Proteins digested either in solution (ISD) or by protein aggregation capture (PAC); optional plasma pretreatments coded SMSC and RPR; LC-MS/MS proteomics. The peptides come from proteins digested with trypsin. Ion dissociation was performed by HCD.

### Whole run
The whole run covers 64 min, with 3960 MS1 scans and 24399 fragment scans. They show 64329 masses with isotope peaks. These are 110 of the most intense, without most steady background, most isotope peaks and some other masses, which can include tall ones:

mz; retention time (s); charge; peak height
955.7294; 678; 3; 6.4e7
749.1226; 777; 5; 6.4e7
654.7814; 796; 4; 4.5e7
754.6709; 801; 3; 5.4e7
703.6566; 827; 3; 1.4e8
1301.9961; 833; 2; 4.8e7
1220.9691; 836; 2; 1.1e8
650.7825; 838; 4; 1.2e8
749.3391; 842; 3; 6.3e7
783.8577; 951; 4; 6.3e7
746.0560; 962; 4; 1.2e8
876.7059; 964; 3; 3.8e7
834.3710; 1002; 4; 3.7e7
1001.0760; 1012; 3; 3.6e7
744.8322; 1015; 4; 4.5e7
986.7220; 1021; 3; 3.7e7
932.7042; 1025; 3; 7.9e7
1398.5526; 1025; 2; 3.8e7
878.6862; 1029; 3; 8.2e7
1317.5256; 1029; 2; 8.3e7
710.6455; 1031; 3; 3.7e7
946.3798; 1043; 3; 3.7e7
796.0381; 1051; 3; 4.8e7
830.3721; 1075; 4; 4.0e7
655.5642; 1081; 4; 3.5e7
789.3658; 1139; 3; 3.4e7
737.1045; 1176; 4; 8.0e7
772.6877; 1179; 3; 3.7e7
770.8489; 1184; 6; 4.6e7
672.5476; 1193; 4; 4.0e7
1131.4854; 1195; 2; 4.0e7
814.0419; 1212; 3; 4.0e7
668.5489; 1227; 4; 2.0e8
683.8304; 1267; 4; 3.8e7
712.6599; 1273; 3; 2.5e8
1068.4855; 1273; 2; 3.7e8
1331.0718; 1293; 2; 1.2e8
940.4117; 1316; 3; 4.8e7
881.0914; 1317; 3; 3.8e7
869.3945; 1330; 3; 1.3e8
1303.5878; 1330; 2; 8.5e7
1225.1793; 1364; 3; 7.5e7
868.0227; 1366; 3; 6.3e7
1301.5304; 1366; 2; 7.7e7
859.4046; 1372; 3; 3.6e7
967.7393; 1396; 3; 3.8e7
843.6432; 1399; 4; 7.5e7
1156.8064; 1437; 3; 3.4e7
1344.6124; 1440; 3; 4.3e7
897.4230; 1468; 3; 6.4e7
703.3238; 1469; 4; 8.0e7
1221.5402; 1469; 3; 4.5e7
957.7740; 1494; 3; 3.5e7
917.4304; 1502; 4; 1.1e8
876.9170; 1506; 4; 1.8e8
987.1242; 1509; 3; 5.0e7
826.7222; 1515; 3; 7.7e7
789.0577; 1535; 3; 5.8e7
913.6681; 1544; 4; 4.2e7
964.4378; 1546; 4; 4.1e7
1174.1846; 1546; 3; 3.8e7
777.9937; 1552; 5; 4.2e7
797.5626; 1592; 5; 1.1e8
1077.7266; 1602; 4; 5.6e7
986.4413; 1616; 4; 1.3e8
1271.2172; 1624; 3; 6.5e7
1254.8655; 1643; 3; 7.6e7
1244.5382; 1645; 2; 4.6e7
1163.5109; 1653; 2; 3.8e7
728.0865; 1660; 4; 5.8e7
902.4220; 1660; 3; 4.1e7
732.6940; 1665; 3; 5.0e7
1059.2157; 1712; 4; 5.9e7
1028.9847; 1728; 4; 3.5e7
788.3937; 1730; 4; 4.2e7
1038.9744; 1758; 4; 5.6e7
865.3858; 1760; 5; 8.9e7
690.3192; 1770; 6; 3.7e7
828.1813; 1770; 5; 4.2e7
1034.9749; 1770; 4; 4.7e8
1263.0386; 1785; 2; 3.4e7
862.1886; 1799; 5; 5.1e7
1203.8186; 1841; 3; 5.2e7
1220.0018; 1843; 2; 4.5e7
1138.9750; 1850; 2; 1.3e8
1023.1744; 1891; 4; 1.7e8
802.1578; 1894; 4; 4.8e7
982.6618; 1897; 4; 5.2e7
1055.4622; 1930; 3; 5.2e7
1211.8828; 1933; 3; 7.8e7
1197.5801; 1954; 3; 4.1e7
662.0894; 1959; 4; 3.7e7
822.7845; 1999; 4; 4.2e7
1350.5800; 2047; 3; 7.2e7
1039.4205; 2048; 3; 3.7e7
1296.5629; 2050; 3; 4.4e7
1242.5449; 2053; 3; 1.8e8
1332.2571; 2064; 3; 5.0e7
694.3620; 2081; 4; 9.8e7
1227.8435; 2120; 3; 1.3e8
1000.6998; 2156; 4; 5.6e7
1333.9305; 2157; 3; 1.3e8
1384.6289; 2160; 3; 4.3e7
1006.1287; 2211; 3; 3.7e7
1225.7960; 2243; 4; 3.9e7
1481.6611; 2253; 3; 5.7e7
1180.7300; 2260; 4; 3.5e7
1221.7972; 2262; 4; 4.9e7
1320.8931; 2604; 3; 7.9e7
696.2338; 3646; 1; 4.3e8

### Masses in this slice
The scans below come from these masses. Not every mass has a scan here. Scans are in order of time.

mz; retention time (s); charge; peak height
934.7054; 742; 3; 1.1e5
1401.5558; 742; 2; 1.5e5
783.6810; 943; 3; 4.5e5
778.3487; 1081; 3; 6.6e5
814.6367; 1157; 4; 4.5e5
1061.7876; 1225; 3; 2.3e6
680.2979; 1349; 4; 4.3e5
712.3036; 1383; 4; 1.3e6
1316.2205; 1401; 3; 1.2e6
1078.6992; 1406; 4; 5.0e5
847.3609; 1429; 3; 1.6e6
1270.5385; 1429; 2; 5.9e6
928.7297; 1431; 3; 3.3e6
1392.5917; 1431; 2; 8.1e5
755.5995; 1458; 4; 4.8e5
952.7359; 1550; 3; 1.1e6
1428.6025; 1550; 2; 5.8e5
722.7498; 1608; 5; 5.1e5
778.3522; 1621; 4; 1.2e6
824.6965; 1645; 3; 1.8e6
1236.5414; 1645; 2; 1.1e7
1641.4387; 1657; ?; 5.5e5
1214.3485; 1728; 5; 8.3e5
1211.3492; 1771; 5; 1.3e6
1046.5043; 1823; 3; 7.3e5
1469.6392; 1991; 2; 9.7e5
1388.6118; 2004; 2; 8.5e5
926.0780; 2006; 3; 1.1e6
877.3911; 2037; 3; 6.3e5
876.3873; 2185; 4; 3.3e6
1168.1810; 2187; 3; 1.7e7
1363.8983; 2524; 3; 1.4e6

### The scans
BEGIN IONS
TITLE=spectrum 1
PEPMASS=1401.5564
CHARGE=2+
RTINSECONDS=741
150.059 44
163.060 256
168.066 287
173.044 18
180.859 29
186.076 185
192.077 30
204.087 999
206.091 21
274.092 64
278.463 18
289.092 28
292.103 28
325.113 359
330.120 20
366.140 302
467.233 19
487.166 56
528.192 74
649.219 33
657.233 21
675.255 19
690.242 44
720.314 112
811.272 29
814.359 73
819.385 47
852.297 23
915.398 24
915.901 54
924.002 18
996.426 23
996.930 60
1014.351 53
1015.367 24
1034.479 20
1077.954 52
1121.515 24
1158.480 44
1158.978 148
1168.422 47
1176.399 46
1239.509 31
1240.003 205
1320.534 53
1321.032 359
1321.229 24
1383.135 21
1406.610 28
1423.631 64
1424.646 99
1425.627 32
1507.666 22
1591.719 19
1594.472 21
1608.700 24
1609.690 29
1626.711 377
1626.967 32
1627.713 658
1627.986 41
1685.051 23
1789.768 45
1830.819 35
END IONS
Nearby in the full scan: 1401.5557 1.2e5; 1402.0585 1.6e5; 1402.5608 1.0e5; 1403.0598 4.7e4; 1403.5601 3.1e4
ID: TSNSSQVSNEQDK plus an N-glycan near 1378 Da; its composition is open (90%)
Fragment assignments: {"204.087": "HexNAc", "1627.713": "Y1 M+1", "1626.711": "Y1", "366.140": "HexHexNAc", "168.066": "HexNAc-2H2O", "186.076": "HexNAc-H2O", "720.314": "y6", "1424.646": "Y0 M+1", "528.192": "Hex2HexNAc", "1423.631": "Y0", "819.385": "y7", "1158.480": "Y5^2", "1121.515": "y10", "915.398": "Y2^2", "996.426": "Y3^2", "1034.479": "y9"}

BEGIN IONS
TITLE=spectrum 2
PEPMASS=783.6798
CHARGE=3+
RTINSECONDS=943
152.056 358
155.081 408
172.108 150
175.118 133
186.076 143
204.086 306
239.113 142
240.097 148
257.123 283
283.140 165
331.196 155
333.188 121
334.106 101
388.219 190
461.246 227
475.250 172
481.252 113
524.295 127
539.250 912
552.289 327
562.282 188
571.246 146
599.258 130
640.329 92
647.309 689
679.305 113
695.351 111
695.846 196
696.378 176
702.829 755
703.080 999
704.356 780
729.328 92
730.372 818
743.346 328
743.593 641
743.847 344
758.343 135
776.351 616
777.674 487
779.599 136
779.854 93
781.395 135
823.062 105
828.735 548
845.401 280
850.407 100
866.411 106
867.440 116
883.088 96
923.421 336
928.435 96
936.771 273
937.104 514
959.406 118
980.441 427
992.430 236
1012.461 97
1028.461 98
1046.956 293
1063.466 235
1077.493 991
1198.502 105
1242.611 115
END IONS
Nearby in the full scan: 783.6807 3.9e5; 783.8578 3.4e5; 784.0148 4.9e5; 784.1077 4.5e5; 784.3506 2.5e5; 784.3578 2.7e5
ID: QQPPHGGGGGGGGGGGAAM[+15.9949]DPASSGPSK (90%)
Fragment assignments: {"730.372": "y8", "777.674": "p-H2O^3", "1046.956": "y26^2", "257.123": "b2", "845.401": "y9", "992.430": "y10", "1063.466": "y11", "388.219": "y4", "562.282": "y6", "475.250": "y5", "331.196": "y3", "240.097": "b2-NH3", "571.246": "b15-NH3^2", "239.113": "b2-H2O", "599.258": "b16-H2O^2", "679.305": "b18^2", "1198.502": "b16-NH3", "334.106": "AM[+15.9949]D internal", "928.435": "y10-CH4SO"}

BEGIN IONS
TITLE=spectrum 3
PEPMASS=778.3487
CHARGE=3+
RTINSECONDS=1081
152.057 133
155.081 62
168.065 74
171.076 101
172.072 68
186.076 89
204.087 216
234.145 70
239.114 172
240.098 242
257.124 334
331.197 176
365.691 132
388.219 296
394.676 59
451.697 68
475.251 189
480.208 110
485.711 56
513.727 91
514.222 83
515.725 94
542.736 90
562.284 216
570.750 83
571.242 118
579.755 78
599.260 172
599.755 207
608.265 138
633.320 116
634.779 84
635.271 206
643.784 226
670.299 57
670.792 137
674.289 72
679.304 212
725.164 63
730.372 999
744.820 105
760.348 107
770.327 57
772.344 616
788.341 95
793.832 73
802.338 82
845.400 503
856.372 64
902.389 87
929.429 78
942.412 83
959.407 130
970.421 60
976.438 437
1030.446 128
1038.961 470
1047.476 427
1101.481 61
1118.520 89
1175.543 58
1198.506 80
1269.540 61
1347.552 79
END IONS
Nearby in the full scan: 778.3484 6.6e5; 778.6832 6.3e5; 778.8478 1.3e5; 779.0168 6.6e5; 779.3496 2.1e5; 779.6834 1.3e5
Compared with scan 2, the neutral mass is about 15.99 Da lighter. Shared peaks include that scan's b2, b18^2, y3, y4, y5, y6, y8 and y9. Moved by the same mass, divided by the ion's charge: that scan's y10 to 976.438, y11 to 1047.476, y26^2 to 1038.961.
ID: QQPPHGGGGGGGGGGGAAMDPASSGPSK (99%)
Fragment assignments: {"730.372": "y8", "772.344": "p-H2O^3", "845.400": "y9", "1038.961": "y26^2", "976.438": "y10", "1047.476": "y11", "257.124": "b2", "388.219": "y4", "240.098": "b2-NH3", "643.784": "b17^2", "562.284": "y6", "679.304": "b18^2", "599.755": "b16-NH3^2", "635.271": "b17-NH3^2", "475.251": "y5", "331.197": "y3", "599.260": "b16-H2O^2", "239.114": "b2-H2O", "608.265": "b16^2", "670.792": "b18-NH3^2", "365.691": "y8^2", "959.407": "y10-NH3", "1030.446": "y11-NH3", "571.242": "b15-NH3^2", "633.320": "y7", "480.208": "y10-NH3^2", "744.820": "b19^2", "515.725": "y11-NH3^2", "513.727": "b13-H2O^2", "542.736": "b14-NH3^2", "1118.520": "y12", "634.779": "b17-H2O^2", "570.750": "b15-H2O^2", "514.222": "b13-NH3^2", "802.338": "b20^2", "1198.506": "b16-NH3", "579.755": "b15^2", "234.145": "y2", "172.072": "GGG internal", "856.372": "b10-NH3", "155.081": "GP internal", "1269.540": "b17-NH3", "1101.481": "b14", "970.421": "b12-NH3", "1175.543": "y13", "670.299": "b18-H2O^2", "485.711": "b12-NH3^2"}

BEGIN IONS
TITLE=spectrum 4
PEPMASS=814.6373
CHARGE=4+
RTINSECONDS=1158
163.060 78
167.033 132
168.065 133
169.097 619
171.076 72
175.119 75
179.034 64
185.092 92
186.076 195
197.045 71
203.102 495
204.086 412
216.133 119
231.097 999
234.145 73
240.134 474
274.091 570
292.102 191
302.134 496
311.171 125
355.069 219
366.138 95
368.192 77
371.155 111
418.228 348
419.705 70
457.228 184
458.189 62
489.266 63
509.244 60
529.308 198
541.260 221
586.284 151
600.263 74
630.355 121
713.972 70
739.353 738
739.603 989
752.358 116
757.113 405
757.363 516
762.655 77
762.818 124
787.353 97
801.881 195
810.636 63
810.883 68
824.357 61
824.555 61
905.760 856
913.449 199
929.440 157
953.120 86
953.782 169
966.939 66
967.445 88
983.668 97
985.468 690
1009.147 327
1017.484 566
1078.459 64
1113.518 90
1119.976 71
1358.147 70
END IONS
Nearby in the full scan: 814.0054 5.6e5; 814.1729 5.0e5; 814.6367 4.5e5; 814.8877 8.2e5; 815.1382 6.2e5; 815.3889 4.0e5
ID: TEAPAAPAAQETK[+57.0215]SDGAPASDSKPGSSEAAPSSK (25%) or TEAPAAPAAQE[+57.0215]TKSDGAPASDSKPGSSEAAPSSK (10%) or something unlisted (65%)
Same sequence; the site is what is uncertain.
Fragment assignments for the first candidate: {"231.097": "b2", "739.603": "y31^4 M+1", "905.760": "y28^3", "739.353": "y31^4", "985.468": "y31^3", "169.097": "AP internal", "1017.484": "y11", "757.363": "y32^4 M+1", "302.134": "b3", "203.102": "a2", "240.134": "APA internal", "757.113": "y32^4", "418.228": "y4", "1009.147": "y32^3", "541.260": "b6", "801.881": "y17^2", "929.440": "y29^3", "586.284": "PASDSK internal", "311.171": "APAA internal", "216.133": "y2-H2O", "371.155": "PASD internal", "185.092": "PS internal", "967.445": "y21^2 M+1", "953.120": "y30^3", "368.192": "PAAQ internal", "234.145": "y2", "1358.147": "y28^2", "966.939": "y21^2", "489.266": "y5", "458.189": "PASDS internal", "509.244": "y11^2"}

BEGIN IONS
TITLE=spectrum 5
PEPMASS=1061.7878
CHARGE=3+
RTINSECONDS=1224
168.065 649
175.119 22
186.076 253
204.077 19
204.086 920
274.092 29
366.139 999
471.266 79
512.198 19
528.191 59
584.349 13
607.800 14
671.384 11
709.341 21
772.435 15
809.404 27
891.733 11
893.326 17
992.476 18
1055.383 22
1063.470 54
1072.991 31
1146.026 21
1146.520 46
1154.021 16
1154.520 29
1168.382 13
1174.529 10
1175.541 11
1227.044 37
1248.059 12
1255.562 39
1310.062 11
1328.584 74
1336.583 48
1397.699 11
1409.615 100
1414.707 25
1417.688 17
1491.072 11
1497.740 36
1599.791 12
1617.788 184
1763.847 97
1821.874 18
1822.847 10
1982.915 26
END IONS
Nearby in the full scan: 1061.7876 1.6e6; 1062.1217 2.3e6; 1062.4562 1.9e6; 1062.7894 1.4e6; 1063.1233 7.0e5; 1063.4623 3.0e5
ID: VTPAC[+57.0215]N[+1768.6395]TSLPAQR (90%)
Fragment assignments: {"366.139": "HexHexNAc", "204.086": "HexNAc", "168.065": "HexNAc-2H2O", "186.076": "HexNAc-H2O", "1617.788": "Y1", "1763.847": "Y1+Fuc", "471.266": "y4", "528.191": "Hex2HexNAc", "1072.991": "Y4^2", "1154.520": "Y5^2 M+1", "809.404": "Y1^2", "1982.915": "Y3", "1414.707": "Y0", "175.119": "y1", "512.198": "HexHexNAcFuc", "1154.021": "Y5^2", "772.435": "y7", "607.800": "y11^2", "584.349": "y5", "671.384": "y6"}

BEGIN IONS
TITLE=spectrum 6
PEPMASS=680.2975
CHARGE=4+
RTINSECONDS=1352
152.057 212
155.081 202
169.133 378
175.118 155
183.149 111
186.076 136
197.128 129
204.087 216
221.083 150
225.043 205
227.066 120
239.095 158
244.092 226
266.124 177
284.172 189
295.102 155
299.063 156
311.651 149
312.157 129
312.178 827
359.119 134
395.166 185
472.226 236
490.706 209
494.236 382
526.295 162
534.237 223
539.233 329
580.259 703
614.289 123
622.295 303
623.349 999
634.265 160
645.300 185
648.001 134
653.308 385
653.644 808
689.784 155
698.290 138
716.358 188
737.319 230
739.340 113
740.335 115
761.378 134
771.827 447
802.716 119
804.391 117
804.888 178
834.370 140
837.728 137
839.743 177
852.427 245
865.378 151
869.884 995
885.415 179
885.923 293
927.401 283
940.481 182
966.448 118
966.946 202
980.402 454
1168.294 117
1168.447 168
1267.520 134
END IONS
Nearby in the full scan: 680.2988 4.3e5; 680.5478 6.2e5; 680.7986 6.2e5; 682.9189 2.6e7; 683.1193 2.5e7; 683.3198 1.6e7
ID: HQEVQDQDPVFQGSDSSGYQSDHK (99%)
Fragment assignments: {"869.884": "y16^2", "580.259": "y16^3", "980.402": "b8", "771.827": "y14^2", "494.236": "b4", "169.133": "PV-CO internal", "539.233": "b9^2", "622.295": "b5", "927.401": "y17^2", "737.319": "b6", "244.092": "QD internal", "490.706": "b8^2", "284.172": "y2", "395.166": "b3", "266.124": "b2", "634.265": "y12^2", "689.784": "y13-NH3^2", "865.378": "b7", "311.651": "b5^2", "834.370": "y7", "698.290": "y13^2", "1267.520": "y12", "359.119": "DQD internal", "312.157": "DPV internal", "197.128": "PV internal", "614.289": "y5"}

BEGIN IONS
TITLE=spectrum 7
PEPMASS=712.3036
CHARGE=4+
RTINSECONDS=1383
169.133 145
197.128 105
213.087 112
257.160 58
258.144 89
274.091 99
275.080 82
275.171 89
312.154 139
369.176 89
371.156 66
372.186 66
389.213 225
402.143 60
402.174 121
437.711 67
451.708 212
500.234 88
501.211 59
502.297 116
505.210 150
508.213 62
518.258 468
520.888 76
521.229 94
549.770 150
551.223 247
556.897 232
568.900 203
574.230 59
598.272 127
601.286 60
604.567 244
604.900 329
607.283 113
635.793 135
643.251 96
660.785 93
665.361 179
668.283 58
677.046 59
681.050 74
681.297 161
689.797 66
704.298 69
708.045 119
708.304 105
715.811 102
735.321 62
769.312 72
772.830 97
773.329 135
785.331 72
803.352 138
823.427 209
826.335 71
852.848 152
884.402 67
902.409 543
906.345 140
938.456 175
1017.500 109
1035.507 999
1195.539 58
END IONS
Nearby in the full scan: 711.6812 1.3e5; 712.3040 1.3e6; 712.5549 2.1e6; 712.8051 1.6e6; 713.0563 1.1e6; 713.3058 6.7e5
ID: ATEC[+57.0215]H[+15.9949]HSAVPVDGC[+57.0215]NC[+57.0215]PDGTYLNQK (25%) or ATEC[+57.0215]HH[+15.9949]SAVPVDGC[+57.0215]NC[+57.0215]PDGTYLNQK (25%) or ATEC[+57.0215]HHSAVP[+15.9949]VDGC[+57.0215]NC[+57.0215]PDGTYLNQK (15%) or something unlisted (35%)
Same sequence; the site is what is uncertain.
Fragment assignments for the first candidate: {"1035.507": "y9", "518.258": "y9^2", "604.900": "b16^3 M+1", "551.223": "b15^3", "604.567": "b16^3", "389.213": "y3", "823.427": "y7", "665.361": "y5", "938.456": "y8", "505.210": "b9^2", "169.133": "VP-CO internal", "906.345": "b16^2", "312.154": "PVD internal", "598.272": "y10^2", "708.045": "p-NH3^4", "502.297": "y4", "213.087": "PD internal", "1017.500": "y9-H2O", "197.128": "VP internal", "643.251": "PVDGC[+57.0215]N internal", "660.785": "b12^2", "275.171": "y2", "369.176": "PVDG internal", "258.144": "y2-NH3", "275.080": "C[+57.0215]N internal", "769.312": "b14^2", "826.335": "b15^2", "372.186": "y3-NH3", "371.156": "PDGT internal", "1195.539": "y10", "257.160": "y2-H2O"}

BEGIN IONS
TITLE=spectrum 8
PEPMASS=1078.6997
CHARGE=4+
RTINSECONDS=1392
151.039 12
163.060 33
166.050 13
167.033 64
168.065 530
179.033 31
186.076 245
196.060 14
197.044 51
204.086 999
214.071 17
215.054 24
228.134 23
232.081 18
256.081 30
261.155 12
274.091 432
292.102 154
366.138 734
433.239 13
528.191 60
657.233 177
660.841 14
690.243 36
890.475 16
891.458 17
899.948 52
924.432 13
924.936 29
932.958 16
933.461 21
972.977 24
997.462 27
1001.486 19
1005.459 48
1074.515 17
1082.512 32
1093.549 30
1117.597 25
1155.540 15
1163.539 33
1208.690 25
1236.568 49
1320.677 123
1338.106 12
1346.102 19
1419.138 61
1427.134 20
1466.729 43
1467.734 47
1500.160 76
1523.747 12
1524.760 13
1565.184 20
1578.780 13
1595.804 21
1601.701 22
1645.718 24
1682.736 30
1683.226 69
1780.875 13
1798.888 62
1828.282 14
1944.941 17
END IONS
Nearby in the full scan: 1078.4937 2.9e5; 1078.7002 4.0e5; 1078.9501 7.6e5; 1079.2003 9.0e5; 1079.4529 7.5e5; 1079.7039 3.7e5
ID: no confident match

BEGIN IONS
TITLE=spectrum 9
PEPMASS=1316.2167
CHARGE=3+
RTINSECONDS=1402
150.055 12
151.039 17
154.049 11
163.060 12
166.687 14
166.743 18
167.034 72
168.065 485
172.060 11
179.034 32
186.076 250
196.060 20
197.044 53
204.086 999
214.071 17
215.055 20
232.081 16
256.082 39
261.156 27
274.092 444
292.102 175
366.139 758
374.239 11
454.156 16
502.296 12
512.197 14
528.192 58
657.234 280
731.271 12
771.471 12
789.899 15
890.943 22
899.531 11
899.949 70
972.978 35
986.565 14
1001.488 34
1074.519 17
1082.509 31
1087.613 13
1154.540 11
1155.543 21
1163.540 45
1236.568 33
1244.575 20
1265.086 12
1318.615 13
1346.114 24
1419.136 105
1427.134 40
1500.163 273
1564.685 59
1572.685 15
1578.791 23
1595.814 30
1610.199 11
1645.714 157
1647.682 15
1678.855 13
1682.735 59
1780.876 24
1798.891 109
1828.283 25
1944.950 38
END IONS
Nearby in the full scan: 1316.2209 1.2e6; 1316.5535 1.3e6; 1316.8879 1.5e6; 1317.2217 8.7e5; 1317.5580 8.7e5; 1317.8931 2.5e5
ID: EAGN[+2350.8304]HTSGAGLVQINK (90%)
Fragment assignments: {"204.086": "HexNAc", "366.139": "HexHexNAc", "168.065": "HexNAc-2H2O", "274.092": "NeuAc-H2O", "657.234": "HexHexNAcNeuAc", "186.076": "HexNAc-H2O", "292.102": "NeuAc", "1798.891": "Y1", "899.949": "Y1^2", "528.192": "Hex2HexNAc", "1163.540": "Y4^2", "1944.950": "Y1+Fuc", "972.978": "Y1+Fuc^2", "1001.488": "Y2^2", "1082.509": "Y3^2", "1595.814": "Y0", "261.156": "y2", "1244.575": "Y5^2", "1074.519": "Y2+Fuc^2", "512.197": "HexHexNAcFuc", "986.565": "y10", "1087.613": "y11", "502.296": "y4", "771.471": "y7", "374.239": "y3", "899.531": "y9"}

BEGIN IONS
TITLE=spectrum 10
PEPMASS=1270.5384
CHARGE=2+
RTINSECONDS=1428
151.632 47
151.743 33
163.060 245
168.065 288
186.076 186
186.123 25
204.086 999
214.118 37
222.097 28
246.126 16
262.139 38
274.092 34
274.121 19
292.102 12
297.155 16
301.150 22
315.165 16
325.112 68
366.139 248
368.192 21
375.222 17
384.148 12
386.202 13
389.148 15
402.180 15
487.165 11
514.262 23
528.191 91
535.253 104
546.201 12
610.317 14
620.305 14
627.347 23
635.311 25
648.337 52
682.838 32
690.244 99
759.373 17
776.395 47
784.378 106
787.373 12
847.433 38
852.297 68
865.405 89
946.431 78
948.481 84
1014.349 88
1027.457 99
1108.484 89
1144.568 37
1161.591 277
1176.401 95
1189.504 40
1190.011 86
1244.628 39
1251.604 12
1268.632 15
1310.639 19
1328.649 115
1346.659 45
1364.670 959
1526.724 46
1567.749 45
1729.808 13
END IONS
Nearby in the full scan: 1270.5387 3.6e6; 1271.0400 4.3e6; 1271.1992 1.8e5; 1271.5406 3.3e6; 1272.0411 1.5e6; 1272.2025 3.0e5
ID: NVTAQIC[+57.0215]IDK with an N-glycan of about 1378 Da, composition not settled (90%)
Fragment assignments: {"204.086": "HexNAc", "1364.670": "Y1", "168.065": "HexNAc-2H2O", "1161.591": "Y0", "366.139": "HexHexNAc", "186.076": "HexNAc-H2O", "784.378": "Y2^2", "535.253": "y4", "1027.457": "Y5^2", "528.191": "Hex2HexNAc", "865.405": "Y3^2", "948.481": "y8", "946.431": "Y4^2", "648.337": "y5", "776.395": "y6", "1567.749": "Y2", "847.433": "y7", "262.139": "y2", "214.118": "b2", "682.838": "Y1^2", "186.123": "a2", "627.347": "b6", "514.262": "b5", "301.150": "TAQ internal", "368.192": "b4-H2O", "274.121": "IC[+57.0215] internal", "375.222": "y3", "759.373": "y6-NH3", "246.126": "IC[+57.0215]-CO internal", "297.155": "b3-H2O", "315.165": "b3", "402.180": "QIC[+57.0215] internal", "389.148": "C[+57.0215]ID internal", "610.317": "b6-NH3", "386.202": "b4", "1729.808": "Y3", "787.373": "b7"}

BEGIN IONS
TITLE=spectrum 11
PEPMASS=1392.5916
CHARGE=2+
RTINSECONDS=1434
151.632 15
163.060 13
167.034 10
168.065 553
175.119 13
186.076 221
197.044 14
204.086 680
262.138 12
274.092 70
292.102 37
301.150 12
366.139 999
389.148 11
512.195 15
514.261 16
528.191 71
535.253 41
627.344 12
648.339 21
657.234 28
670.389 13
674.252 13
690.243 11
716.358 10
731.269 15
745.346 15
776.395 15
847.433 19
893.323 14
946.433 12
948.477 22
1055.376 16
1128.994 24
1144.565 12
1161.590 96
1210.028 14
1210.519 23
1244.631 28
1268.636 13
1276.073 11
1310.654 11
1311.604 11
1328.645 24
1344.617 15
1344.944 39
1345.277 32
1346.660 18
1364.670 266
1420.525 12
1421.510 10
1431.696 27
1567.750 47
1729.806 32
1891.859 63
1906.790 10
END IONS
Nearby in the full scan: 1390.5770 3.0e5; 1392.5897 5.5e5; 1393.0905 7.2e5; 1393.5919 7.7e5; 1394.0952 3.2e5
ID: NVTAQIC[+57.0215]IDK, glycosylated (about 1623 Da of glycan, composition uncertain) (90%)
Fragment assignments: {"366.139": "HexHexNAc", "204.086": "HexNAc", "168.065": "HexNAc-2H2O", "1364.670": "Y1", "186.076": "HexNAc-H2O", "1161.590": "Y0", "528.191": "Hex2HexNAc", "1891.859": "Y4", "1567.750": "Y2", "535.253": "y4", "1729.806": "Y3", "948.477": "y8", "648.339": "y5", "847.433": "y7", "514.261": "b5", "776.395": "y6", "262.138": "y2", "946.433": "Y4^2", "627.344": "b6", "301.150": "TAQ internal", "389.148": "C[+57.0215]ID internal"}

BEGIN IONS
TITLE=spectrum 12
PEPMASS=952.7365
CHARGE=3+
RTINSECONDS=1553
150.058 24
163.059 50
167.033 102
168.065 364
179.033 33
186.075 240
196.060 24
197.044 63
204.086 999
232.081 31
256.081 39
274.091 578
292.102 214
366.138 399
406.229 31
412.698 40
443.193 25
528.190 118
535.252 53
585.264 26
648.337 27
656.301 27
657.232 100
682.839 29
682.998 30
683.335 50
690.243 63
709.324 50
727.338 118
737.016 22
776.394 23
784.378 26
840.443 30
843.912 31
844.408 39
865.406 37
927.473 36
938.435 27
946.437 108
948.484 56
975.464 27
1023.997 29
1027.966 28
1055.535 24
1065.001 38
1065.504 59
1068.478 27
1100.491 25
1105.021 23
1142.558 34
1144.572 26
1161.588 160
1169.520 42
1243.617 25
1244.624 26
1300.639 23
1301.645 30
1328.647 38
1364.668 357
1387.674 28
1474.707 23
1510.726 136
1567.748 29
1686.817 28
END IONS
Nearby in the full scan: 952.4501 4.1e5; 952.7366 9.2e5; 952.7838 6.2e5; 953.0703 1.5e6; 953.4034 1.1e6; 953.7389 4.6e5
ID: N[+1694.6027]VTAQIC[+57.0215]IDK (90%)
Fragment assignments: {"204.086": "HexNAc", "274.091": "NeuAc-H2O", "366.138": "HexHexNAc", "168.065": "HexNAc-2H2O", "1364.668": "Y1", "186.075": "HexNAc-H2O", "292.102": "NeuAc", "1161.588": "Y0", "1510.726": "Y1+Fuc", "528.190": "Hex2HexNAc", "946.437": "Y4^2", "657.232": "HexHexNAcNeuAc", "948.484": "y8", "535.252": "y4", "865.406": "Y3^2", "1567.748": "Y2", "682.839": "Y1^2", "648.337": "y5", "784.378": "Y2^2", "776.394": "y6"}

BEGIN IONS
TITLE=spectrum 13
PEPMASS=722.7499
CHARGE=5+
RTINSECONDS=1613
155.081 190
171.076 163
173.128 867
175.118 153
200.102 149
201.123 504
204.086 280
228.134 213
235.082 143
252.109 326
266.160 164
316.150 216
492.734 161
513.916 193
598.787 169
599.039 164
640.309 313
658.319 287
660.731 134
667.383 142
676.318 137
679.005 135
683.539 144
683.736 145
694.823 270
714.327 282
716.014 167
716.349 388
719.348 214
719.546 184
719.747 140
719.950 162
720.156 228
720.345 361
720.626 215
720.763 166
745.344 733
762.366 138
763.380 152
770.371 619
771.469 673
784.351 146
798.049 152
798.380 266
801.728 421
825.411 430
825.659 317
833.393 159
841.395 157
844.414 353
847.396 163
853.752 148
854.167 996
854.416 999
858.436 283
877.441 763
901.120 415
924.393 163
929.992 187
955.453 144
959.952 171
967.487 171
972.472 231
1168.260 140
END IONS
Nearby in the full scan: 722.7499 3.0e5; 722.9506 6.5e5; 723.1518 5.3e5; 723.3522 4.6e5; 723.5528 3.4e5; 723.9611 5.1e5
ID: NHAMKPINDNKEPLNSDVQYTEVQVSSAESHK (90%)
Fragment assignments: {"745.344": "y7", "770.371": "b20^3", "716.349": "b19^3 M+1", "844.414": "y8", "252.109": "b2", "640.309": "b17^3", "658.319": "y6", "972.472": "y9", "719.348": "p-NH3^5", "719.546": "p-NH3^5 M+1", "959.952": "b17^2", "716.014": "b19^3", "266.160": "y2-H2O", "719.950": "p-NH3^5 M+3", "955.453": "y9-NH3", "235.082": "b2-NH3", "719.747": "p-NH3^5 M+2"}

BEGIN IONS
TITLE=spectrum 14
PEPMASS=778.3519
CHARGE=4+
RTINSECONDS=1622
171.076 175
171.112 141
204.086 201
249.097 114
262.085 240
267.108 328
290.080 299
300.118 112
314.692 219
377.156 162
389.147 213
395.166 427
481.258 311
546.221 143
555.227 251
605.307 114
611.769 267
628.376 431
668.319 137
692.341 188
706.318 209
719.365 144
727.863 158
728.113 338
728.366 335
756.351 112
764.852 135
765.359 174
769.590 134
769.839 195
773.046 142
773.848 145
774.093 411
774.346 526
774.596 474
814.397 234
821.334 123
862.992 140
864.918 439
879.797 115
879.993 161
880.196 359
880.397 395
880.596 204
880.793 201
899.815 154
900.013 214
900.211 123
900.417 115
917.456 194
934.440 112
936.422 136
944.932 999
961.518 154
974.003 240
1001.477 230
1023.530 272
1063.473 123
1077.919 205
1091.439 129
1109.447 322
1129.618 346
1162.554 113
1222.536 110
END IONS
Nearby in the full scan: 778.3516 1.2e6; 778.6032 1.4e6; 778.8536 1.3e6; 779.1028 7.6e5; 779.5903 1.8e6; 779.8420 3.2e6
ID: EHQPDVDSSNIC[+57.0215]TVQTHVENQSANC[+57.0215]LK (99%)
Fragment assignments: {"944.932": "y16^2", "774.346": "p-NH3^4 M+1", "774.596": "p-NH3^4 M+2", "864.918": "y15^2", "395.166": "b3", "774.093": "p-NH3^4", "267.108": "b2", "1109.447": "b10", "611.769": "b11^2", "555.227": "b10^2", "262.085": "C[+57.0215]T internal", "814.397": "y14^2", "1001.477": "y17^2", "706.318": "b6", "692.341": "y6", "765.359": "y13^2 M+1", "377.156": "b3-H2O", "773.848": "p-H2O^4", "546.221": "b10-H2O^2", "936.422": "y16-NH3^2", "764.852": "y13^2", "1091.439": "b10-H2O", "821.334": "b7", "1063.473": "y9", "249.097": "b2-H2O", "605.307": "y5", "1162.554": "y10", "934.440": "y8", "756.351": "y13-NH3^2", "1222.536": "b11"}

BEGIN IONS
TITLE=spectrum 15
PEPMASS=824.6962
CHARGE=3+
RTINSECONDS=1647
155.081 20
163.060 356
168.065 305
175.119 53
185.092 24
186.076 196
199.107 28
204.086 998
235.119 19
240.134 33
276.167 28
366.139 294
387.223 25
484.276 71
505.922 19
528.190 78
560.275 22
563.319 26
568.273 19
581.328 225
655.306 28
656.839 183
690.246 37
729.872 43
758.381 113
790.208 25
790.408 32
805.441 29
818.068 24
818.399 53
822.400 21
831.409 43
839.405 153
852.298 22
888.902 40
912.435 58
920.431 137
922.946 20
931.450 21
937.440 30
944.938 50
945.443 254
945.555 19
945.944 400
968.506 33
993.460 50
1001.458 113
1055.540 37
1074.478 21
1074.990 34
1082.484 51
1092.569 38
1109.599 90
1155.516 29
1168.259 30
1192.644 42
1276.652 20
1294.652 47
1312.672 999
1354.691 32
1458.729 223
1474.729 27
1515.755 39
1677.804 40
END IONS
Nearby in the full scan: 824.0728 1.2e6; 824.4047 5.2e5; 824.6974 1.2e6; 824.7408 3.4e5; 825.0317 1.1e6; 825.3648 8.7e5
ID: GSLSYLN[+1362.4808]VTR (90%)
Fragment assignments: {"1312.672": "Y1", "204.086": "HexNAc", "168.065": "HexNAc-2H2O", "366.139": "HexHexNAc", "1458.729": "Y1+Fuc", "186.076": "HexNAc-H2O", "656.839": "Y1^2", "839.405": "Y3^2", "920.431": "Y4^2", "758.381": "Y2^2", "1001.458": "Y5^2", "1109.599": "Y0", "528.190": "Hex2HexNAc", "175.119": "y1", "831.409": "Y2+Fuc^2", "729.872": "Y1+Fuc^2", "1677.804": "Y3", "1515.755": "Y2", "240.134": "b3-H2O", "276.167": "y2", "505.922": "Y2^3"}

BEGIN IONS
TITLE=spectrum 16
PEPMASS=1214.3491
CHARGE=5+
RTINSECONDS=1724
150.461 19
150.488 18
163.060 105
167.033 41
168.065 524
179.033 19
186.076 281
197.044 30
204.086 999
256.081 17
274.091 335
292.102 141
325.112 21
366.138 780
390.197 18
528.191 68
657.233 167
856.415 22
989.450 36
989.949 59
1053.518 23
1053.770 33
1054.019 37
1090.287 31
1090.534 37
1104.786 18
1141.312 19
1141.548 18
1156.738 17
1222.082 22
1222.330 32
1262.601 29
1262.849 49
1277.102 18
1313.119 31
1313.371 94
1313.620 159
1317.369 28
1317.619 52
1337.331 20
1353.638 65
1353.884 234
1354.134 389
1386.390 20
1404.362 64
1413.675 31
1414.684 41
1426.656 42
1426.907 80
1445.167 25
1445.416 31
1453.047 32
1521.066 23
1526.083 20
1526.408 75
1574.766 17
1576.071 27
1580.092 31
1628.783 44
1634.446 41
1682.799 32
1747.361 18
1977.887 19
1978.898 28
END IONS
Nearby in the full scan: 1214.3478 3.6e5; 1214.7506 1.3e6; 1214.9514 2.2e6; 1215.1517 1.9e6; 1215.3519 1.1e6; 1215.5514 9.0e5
ID: no confident match

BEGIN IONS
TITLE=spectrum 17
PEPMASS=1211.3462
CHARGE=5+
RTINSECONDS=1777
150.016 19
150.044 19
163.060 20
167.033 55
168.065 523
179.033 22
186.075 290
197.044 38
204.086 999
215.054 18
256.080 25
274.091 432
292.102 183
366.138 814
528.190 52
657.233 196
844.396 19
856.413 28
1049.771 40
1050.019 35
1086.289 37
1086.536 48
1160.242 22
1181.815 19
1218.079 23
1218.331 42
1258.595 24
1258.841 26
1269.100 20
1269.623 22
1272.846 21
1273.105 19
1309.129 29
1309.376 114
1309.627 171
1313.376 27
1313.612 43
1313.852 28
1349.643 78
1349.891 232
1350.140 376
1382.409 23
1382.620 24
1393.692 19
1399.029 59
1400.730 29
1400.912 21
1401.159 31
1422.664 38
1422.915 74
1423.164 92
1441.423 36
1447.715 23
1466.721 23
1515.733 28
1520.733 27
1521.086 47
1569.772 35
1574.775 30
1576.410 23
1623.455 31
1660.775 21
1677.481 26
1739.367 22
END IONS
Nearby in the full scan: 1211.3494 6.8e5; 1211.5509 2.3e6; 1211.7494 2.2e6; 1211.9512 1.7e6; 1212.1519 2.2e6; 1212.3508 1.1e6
ID: unidentified

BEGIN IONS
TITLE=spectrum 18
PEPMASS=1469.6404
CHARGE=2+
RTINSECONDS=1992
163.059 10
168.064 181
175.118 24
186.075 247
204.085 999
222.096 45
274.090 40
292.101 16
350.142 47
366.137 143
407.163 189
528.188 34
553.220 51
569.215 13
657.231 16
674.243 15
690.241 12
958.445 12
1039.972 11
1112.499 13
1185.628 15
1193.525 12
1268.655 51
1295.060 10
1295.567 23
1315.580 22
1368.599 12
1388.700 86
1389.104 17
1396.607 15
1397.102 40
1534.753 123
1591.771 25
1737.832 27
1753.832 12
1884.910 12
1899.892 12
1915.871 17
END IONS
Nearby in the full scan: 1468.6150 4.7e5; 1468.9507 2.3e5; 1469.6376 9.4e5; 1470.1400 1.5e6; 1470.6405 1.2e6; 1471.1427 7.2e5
ID: no confident match

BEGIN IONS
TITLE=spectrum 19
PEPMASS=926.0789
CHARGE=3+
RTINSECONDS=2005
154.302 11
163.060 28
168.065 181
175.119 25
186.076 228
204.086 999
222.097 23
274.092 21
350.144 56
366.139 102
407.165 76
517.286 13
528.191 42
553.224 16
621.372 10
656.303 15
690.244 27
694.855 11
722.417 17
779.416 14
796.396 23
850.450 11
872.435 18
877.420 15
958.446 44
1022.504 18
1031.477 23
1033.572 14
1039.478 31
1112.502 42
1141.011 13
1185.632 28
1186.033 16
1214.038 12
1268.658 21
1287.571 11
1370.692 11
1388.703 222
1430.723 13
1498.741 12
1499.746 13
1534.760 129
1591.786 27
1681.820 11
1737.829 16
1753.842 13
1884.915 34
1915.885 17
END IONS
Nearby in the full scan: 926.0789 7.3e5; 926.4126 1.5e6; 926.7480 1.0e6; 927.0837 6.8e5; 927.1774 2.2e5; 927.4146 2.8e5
ID: SYNVTSVLFR, glycosylated (about 1591 Da of glycan, composition uncertain) (90%)
Fragment assignments: {"204.086": "HexNAc", "186.076": "HexNAc-H2O", "1388.703": "Y1", "168.065": "HexNAc-2H2O", "1534.760": "Y1+Fuc", "366.139": "HexHexNAc", "958.446": "Y4^2", "528.191": "Hex2HexNAc", "1039.478": "Y5^2", "1185.632": "Y0", "1591.786": "Y2", "175.119": "y1", "796.396": "Y2^2", "722.417": "y6", "1915.885": "Y4", "1737.829": "Y2+Fuc", "877.420": "Y3^2", "1753.842": "Y3", "694.855": "Y1^2", "621.372": "y5"}

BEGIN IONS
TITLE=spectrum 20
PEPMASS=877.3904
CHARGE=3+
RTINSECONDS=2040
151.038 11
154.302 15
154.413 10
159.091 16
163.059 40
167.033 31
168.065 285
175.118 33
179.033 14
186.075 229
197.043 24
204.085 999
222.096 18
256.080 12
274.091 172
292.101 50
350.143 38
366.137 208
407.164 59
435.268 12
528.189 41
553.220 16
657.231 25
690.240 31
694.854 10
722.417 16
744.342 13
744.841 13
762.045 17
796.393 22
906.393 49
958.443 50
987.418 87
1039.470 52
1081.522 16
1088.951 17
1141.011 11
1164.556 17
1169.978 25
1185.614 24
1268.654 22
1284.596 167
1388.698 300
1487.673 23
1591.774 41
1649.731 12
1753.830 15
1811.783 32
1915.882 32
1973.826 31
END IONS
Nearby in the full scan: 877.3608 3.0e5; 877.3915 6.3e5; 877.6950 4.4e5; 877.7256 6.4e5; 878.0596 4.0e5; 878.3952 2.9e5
ID: SYNVTSVLFR carrying about 1445 Da of N-glycan of unsettled composition (90%)
Fragment assignments: {"204.085": "HexNAc", "1388.698": "Y1", "168.065": "HexNAc-2H2O", "186.075": "HexNAc-H2O", "366.137": "HexHexNAc", "1039.470": "Y5^2", "958.443": "Y4^2", "528.189": "Hex2HexNAc", "1591.774": "Y2", "175.118": "y1", "1915.882": "Y4", "1185.614": "Y0", "796.393": "Y2^2", "722.417": "y6", "1753.830": "Y3", "435.268": "y3", "694.854": "Y1^2"}

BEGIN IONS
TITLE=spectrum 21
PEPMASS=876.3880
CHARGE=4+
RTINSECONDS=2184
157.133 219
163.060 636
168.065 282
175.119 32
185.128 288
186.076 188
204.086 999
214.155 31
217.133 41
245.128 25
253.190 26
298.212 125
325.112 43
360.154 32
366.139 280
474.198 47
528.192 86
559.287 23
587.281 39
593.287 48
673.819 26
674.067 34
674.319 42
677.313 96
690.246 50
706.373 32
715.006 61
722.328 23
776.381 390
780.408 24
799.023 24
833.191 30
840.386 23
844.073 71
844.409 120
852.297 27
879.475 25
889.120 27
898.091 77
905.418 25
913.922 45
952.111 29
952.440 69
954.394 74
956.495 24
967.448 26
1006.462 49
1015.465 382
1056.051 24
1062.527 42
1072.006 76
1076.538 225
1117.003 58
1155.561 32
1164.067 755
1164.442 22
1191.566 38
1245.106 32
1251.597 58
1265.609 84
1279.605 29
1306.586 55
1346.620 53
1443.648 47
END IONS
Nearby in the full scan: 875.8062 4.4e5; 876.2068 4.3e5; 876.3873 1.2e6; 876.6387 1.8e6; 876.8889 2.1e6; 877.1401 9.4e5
ID: ALLPFDNLHDDPC[+57.0215]LLTN[+1378.4757]R (90%)
Fragment assignments: {"204.086": "HexNAc", "1164.067": "Y1^2", "776.381": "Y1^3", "185.128": "b2", "168.065": "HexNAc-2H2O", "366.139": "HexHexNAc", "157.133": "a2", "186.076": "HexNAc-H2O", "298.212": "b3", "844.409": "Y2^3 M+1", "528.192": "Hex2HexNAc", "1265.609": "Y2^2", "898.091": "Y3^3", "844.073": "Y2^3", "952.440": "Y4^3 M+1", "1251.597": "b11", "474.198": "PFDN internal", "913.922": "y15^2", "1062.527": "Y0^2", "674.319": "Y3^4 M+2", "217.133": "PF-CO internal", "587.281": "PFDNL internal", "674.067": "Y3^4 M+1", "360.154": "PFD internal", "175.119": "y1", "952.111": "Y4^3", "673.819": "Y3^4", "245.128": "PF internal", "905.418": "y15-NH3^2"}

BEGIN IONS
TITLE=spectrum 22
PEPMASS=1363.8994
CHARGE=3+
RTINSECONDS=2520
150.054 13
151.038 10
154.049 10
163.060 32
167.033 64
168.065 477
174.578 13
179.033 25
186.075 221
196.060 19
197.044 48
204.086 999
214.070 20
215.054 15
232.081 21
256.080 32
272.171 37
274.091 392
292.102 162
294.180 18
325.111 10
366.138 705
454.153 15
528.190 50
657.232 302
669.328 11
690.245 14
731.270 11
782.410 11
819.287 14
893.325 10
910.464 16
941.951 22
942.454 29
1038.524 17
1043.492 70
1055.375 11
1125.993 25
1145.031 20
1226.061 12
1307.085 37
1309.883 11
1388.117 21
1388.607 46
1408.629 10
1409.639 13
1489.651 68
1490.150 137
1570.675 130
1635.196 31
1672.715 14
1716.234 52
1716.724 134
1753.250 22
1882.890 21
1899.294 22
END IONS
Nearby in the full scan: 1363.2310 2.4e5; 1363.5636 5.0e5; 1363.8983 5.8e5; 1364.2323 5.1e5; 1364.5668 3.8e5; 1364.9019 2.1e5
ID: LGAC[+57.0215]N[+2204.7724]DTLQQLM[+15.9949]EVFK at M+2 (90%)
Fragment assignments: {"204.086": "HexNAc", "366.138": "HexHexNAc", "168.065": "HexNAc-2H2O", "274.091": "NeuAc-H2O", "657.232": "HexHexNAcNeuAc", "186.075": "HexNAc-H2O", "292.102": "NeuAc", "1043.492": "Y1^2", "528.190": "Hex2HexNAc", "1388.607": "Y5^2 M+1", "1307.085": "Y4^2", "942.454": "Y0^2 M+1", "941.951": "Y0^2", "1388.117": "Y5^2", "1882.890": "Y0", "1145.031": "Y2^2", "294.180": "y2", "1038.524": "y8", "910.464": "y7", "1226.061": "Y3^2", "669.328": "y5", "782.410": "y6"}

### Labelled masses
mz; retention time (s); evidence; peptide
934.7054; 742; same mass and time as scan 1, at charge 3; TSNSSQVSNEQDK plus an N-glycan near 1378 Da; its composition is open
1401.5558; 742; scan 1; TSNSSQVSNEQDK, glycosylated (about 1378 Da of glycan, composition uncertain)
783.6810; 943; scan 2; QQPPHGGGGGGGGGGGAAM[+15.9949]DPASSGPSK
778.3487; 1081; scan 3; QQPPHGGGGGGGGGGGAAMDPASSGPSK
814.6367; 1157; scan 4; TEAPAAPAAQETK[+57.0215]SDGAPASDSKPGSSEAAPSSK (only a guess)
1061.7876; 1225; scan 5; VTPAC[+57.0215]N[+1768.6395]TSLPAQR
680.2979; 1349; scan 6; HQEVQDQDPVFQGSDSSGYQSDHK
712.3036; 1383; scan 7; ATEC[+57.0215]H[+15.9949]HSAVPVDGC[+57.0215]NC[+57.0215]PDGTYLNQK (only a guess)
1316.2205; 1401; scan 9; EAGN[+2350.8304]HTSGAGLVQINK
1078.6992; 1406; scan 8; unassigned
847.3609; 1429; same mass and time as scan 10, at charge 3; NVTAQIC[+57.0215]IDK carrying about 1378 Da of N-glycan of unsettled composition
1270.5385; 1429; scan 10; NVTAQIC[+57.0215]IDK plus an N-glycan near 1378 Da; its composition is open
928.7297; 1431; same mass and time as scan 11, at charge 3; NVTAQIC[+57.0215]IDK carrying about 1623 Da of N-glycan of unsettled composition
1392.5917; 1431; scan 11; NVTAQIC[+57.0215]IDK, glycosylated (about 1623 Da of glycan, composition uncertain)
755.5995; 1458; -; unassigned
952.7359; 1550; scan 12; N[+1694.6027]VTAQIC[+57.0215]IDK
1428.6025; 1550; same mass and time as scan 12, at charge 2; N[+1694.6027]VTAQIC[+57.0215]IDK
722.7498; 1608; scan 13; NHAMKPINDNKEPLNSDVQYTEVQVSSAESHK
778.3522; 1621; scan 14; EHQPDVDSSNIC[+57.0215]TVQTHVENQSANC[+57.0215]LK
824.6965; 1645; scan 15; GSLSYLN[+1362.4808]VTR
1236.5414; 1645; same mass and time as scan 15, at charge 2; GSLSYLN[+1362.4808]VTR
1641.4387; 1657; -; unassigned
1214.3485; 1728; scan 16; unassigned
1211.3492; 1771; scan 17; unassigned
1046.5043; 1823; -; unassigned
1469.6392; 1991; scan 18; unassigned
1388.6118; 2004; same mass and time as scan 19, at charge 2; SYNVTSVLFR, glycosylated (about 1591 Da of glycan, composition uncertain)
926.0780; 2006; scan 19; SYNVTSVLFR, glycosylated (about 1591 Da of glycan, composition uncertain)
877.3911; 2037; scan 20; SYNVTSVLFR carrying about 1445 Da of N-glycan of unsettled composition
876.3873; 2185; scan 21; ALLPFDNLHDDPC[+57.0215]LLTN[+1378.4757]R
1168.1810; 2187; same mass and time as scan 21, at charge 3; ALLPFDNLHDDPC[+57.0215]LLTN[+1378.4757]R
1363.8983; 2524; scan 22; LGAC[+57.0215]N[+2204.7724]DTLQQLM[+15.9949]EVFK at M+2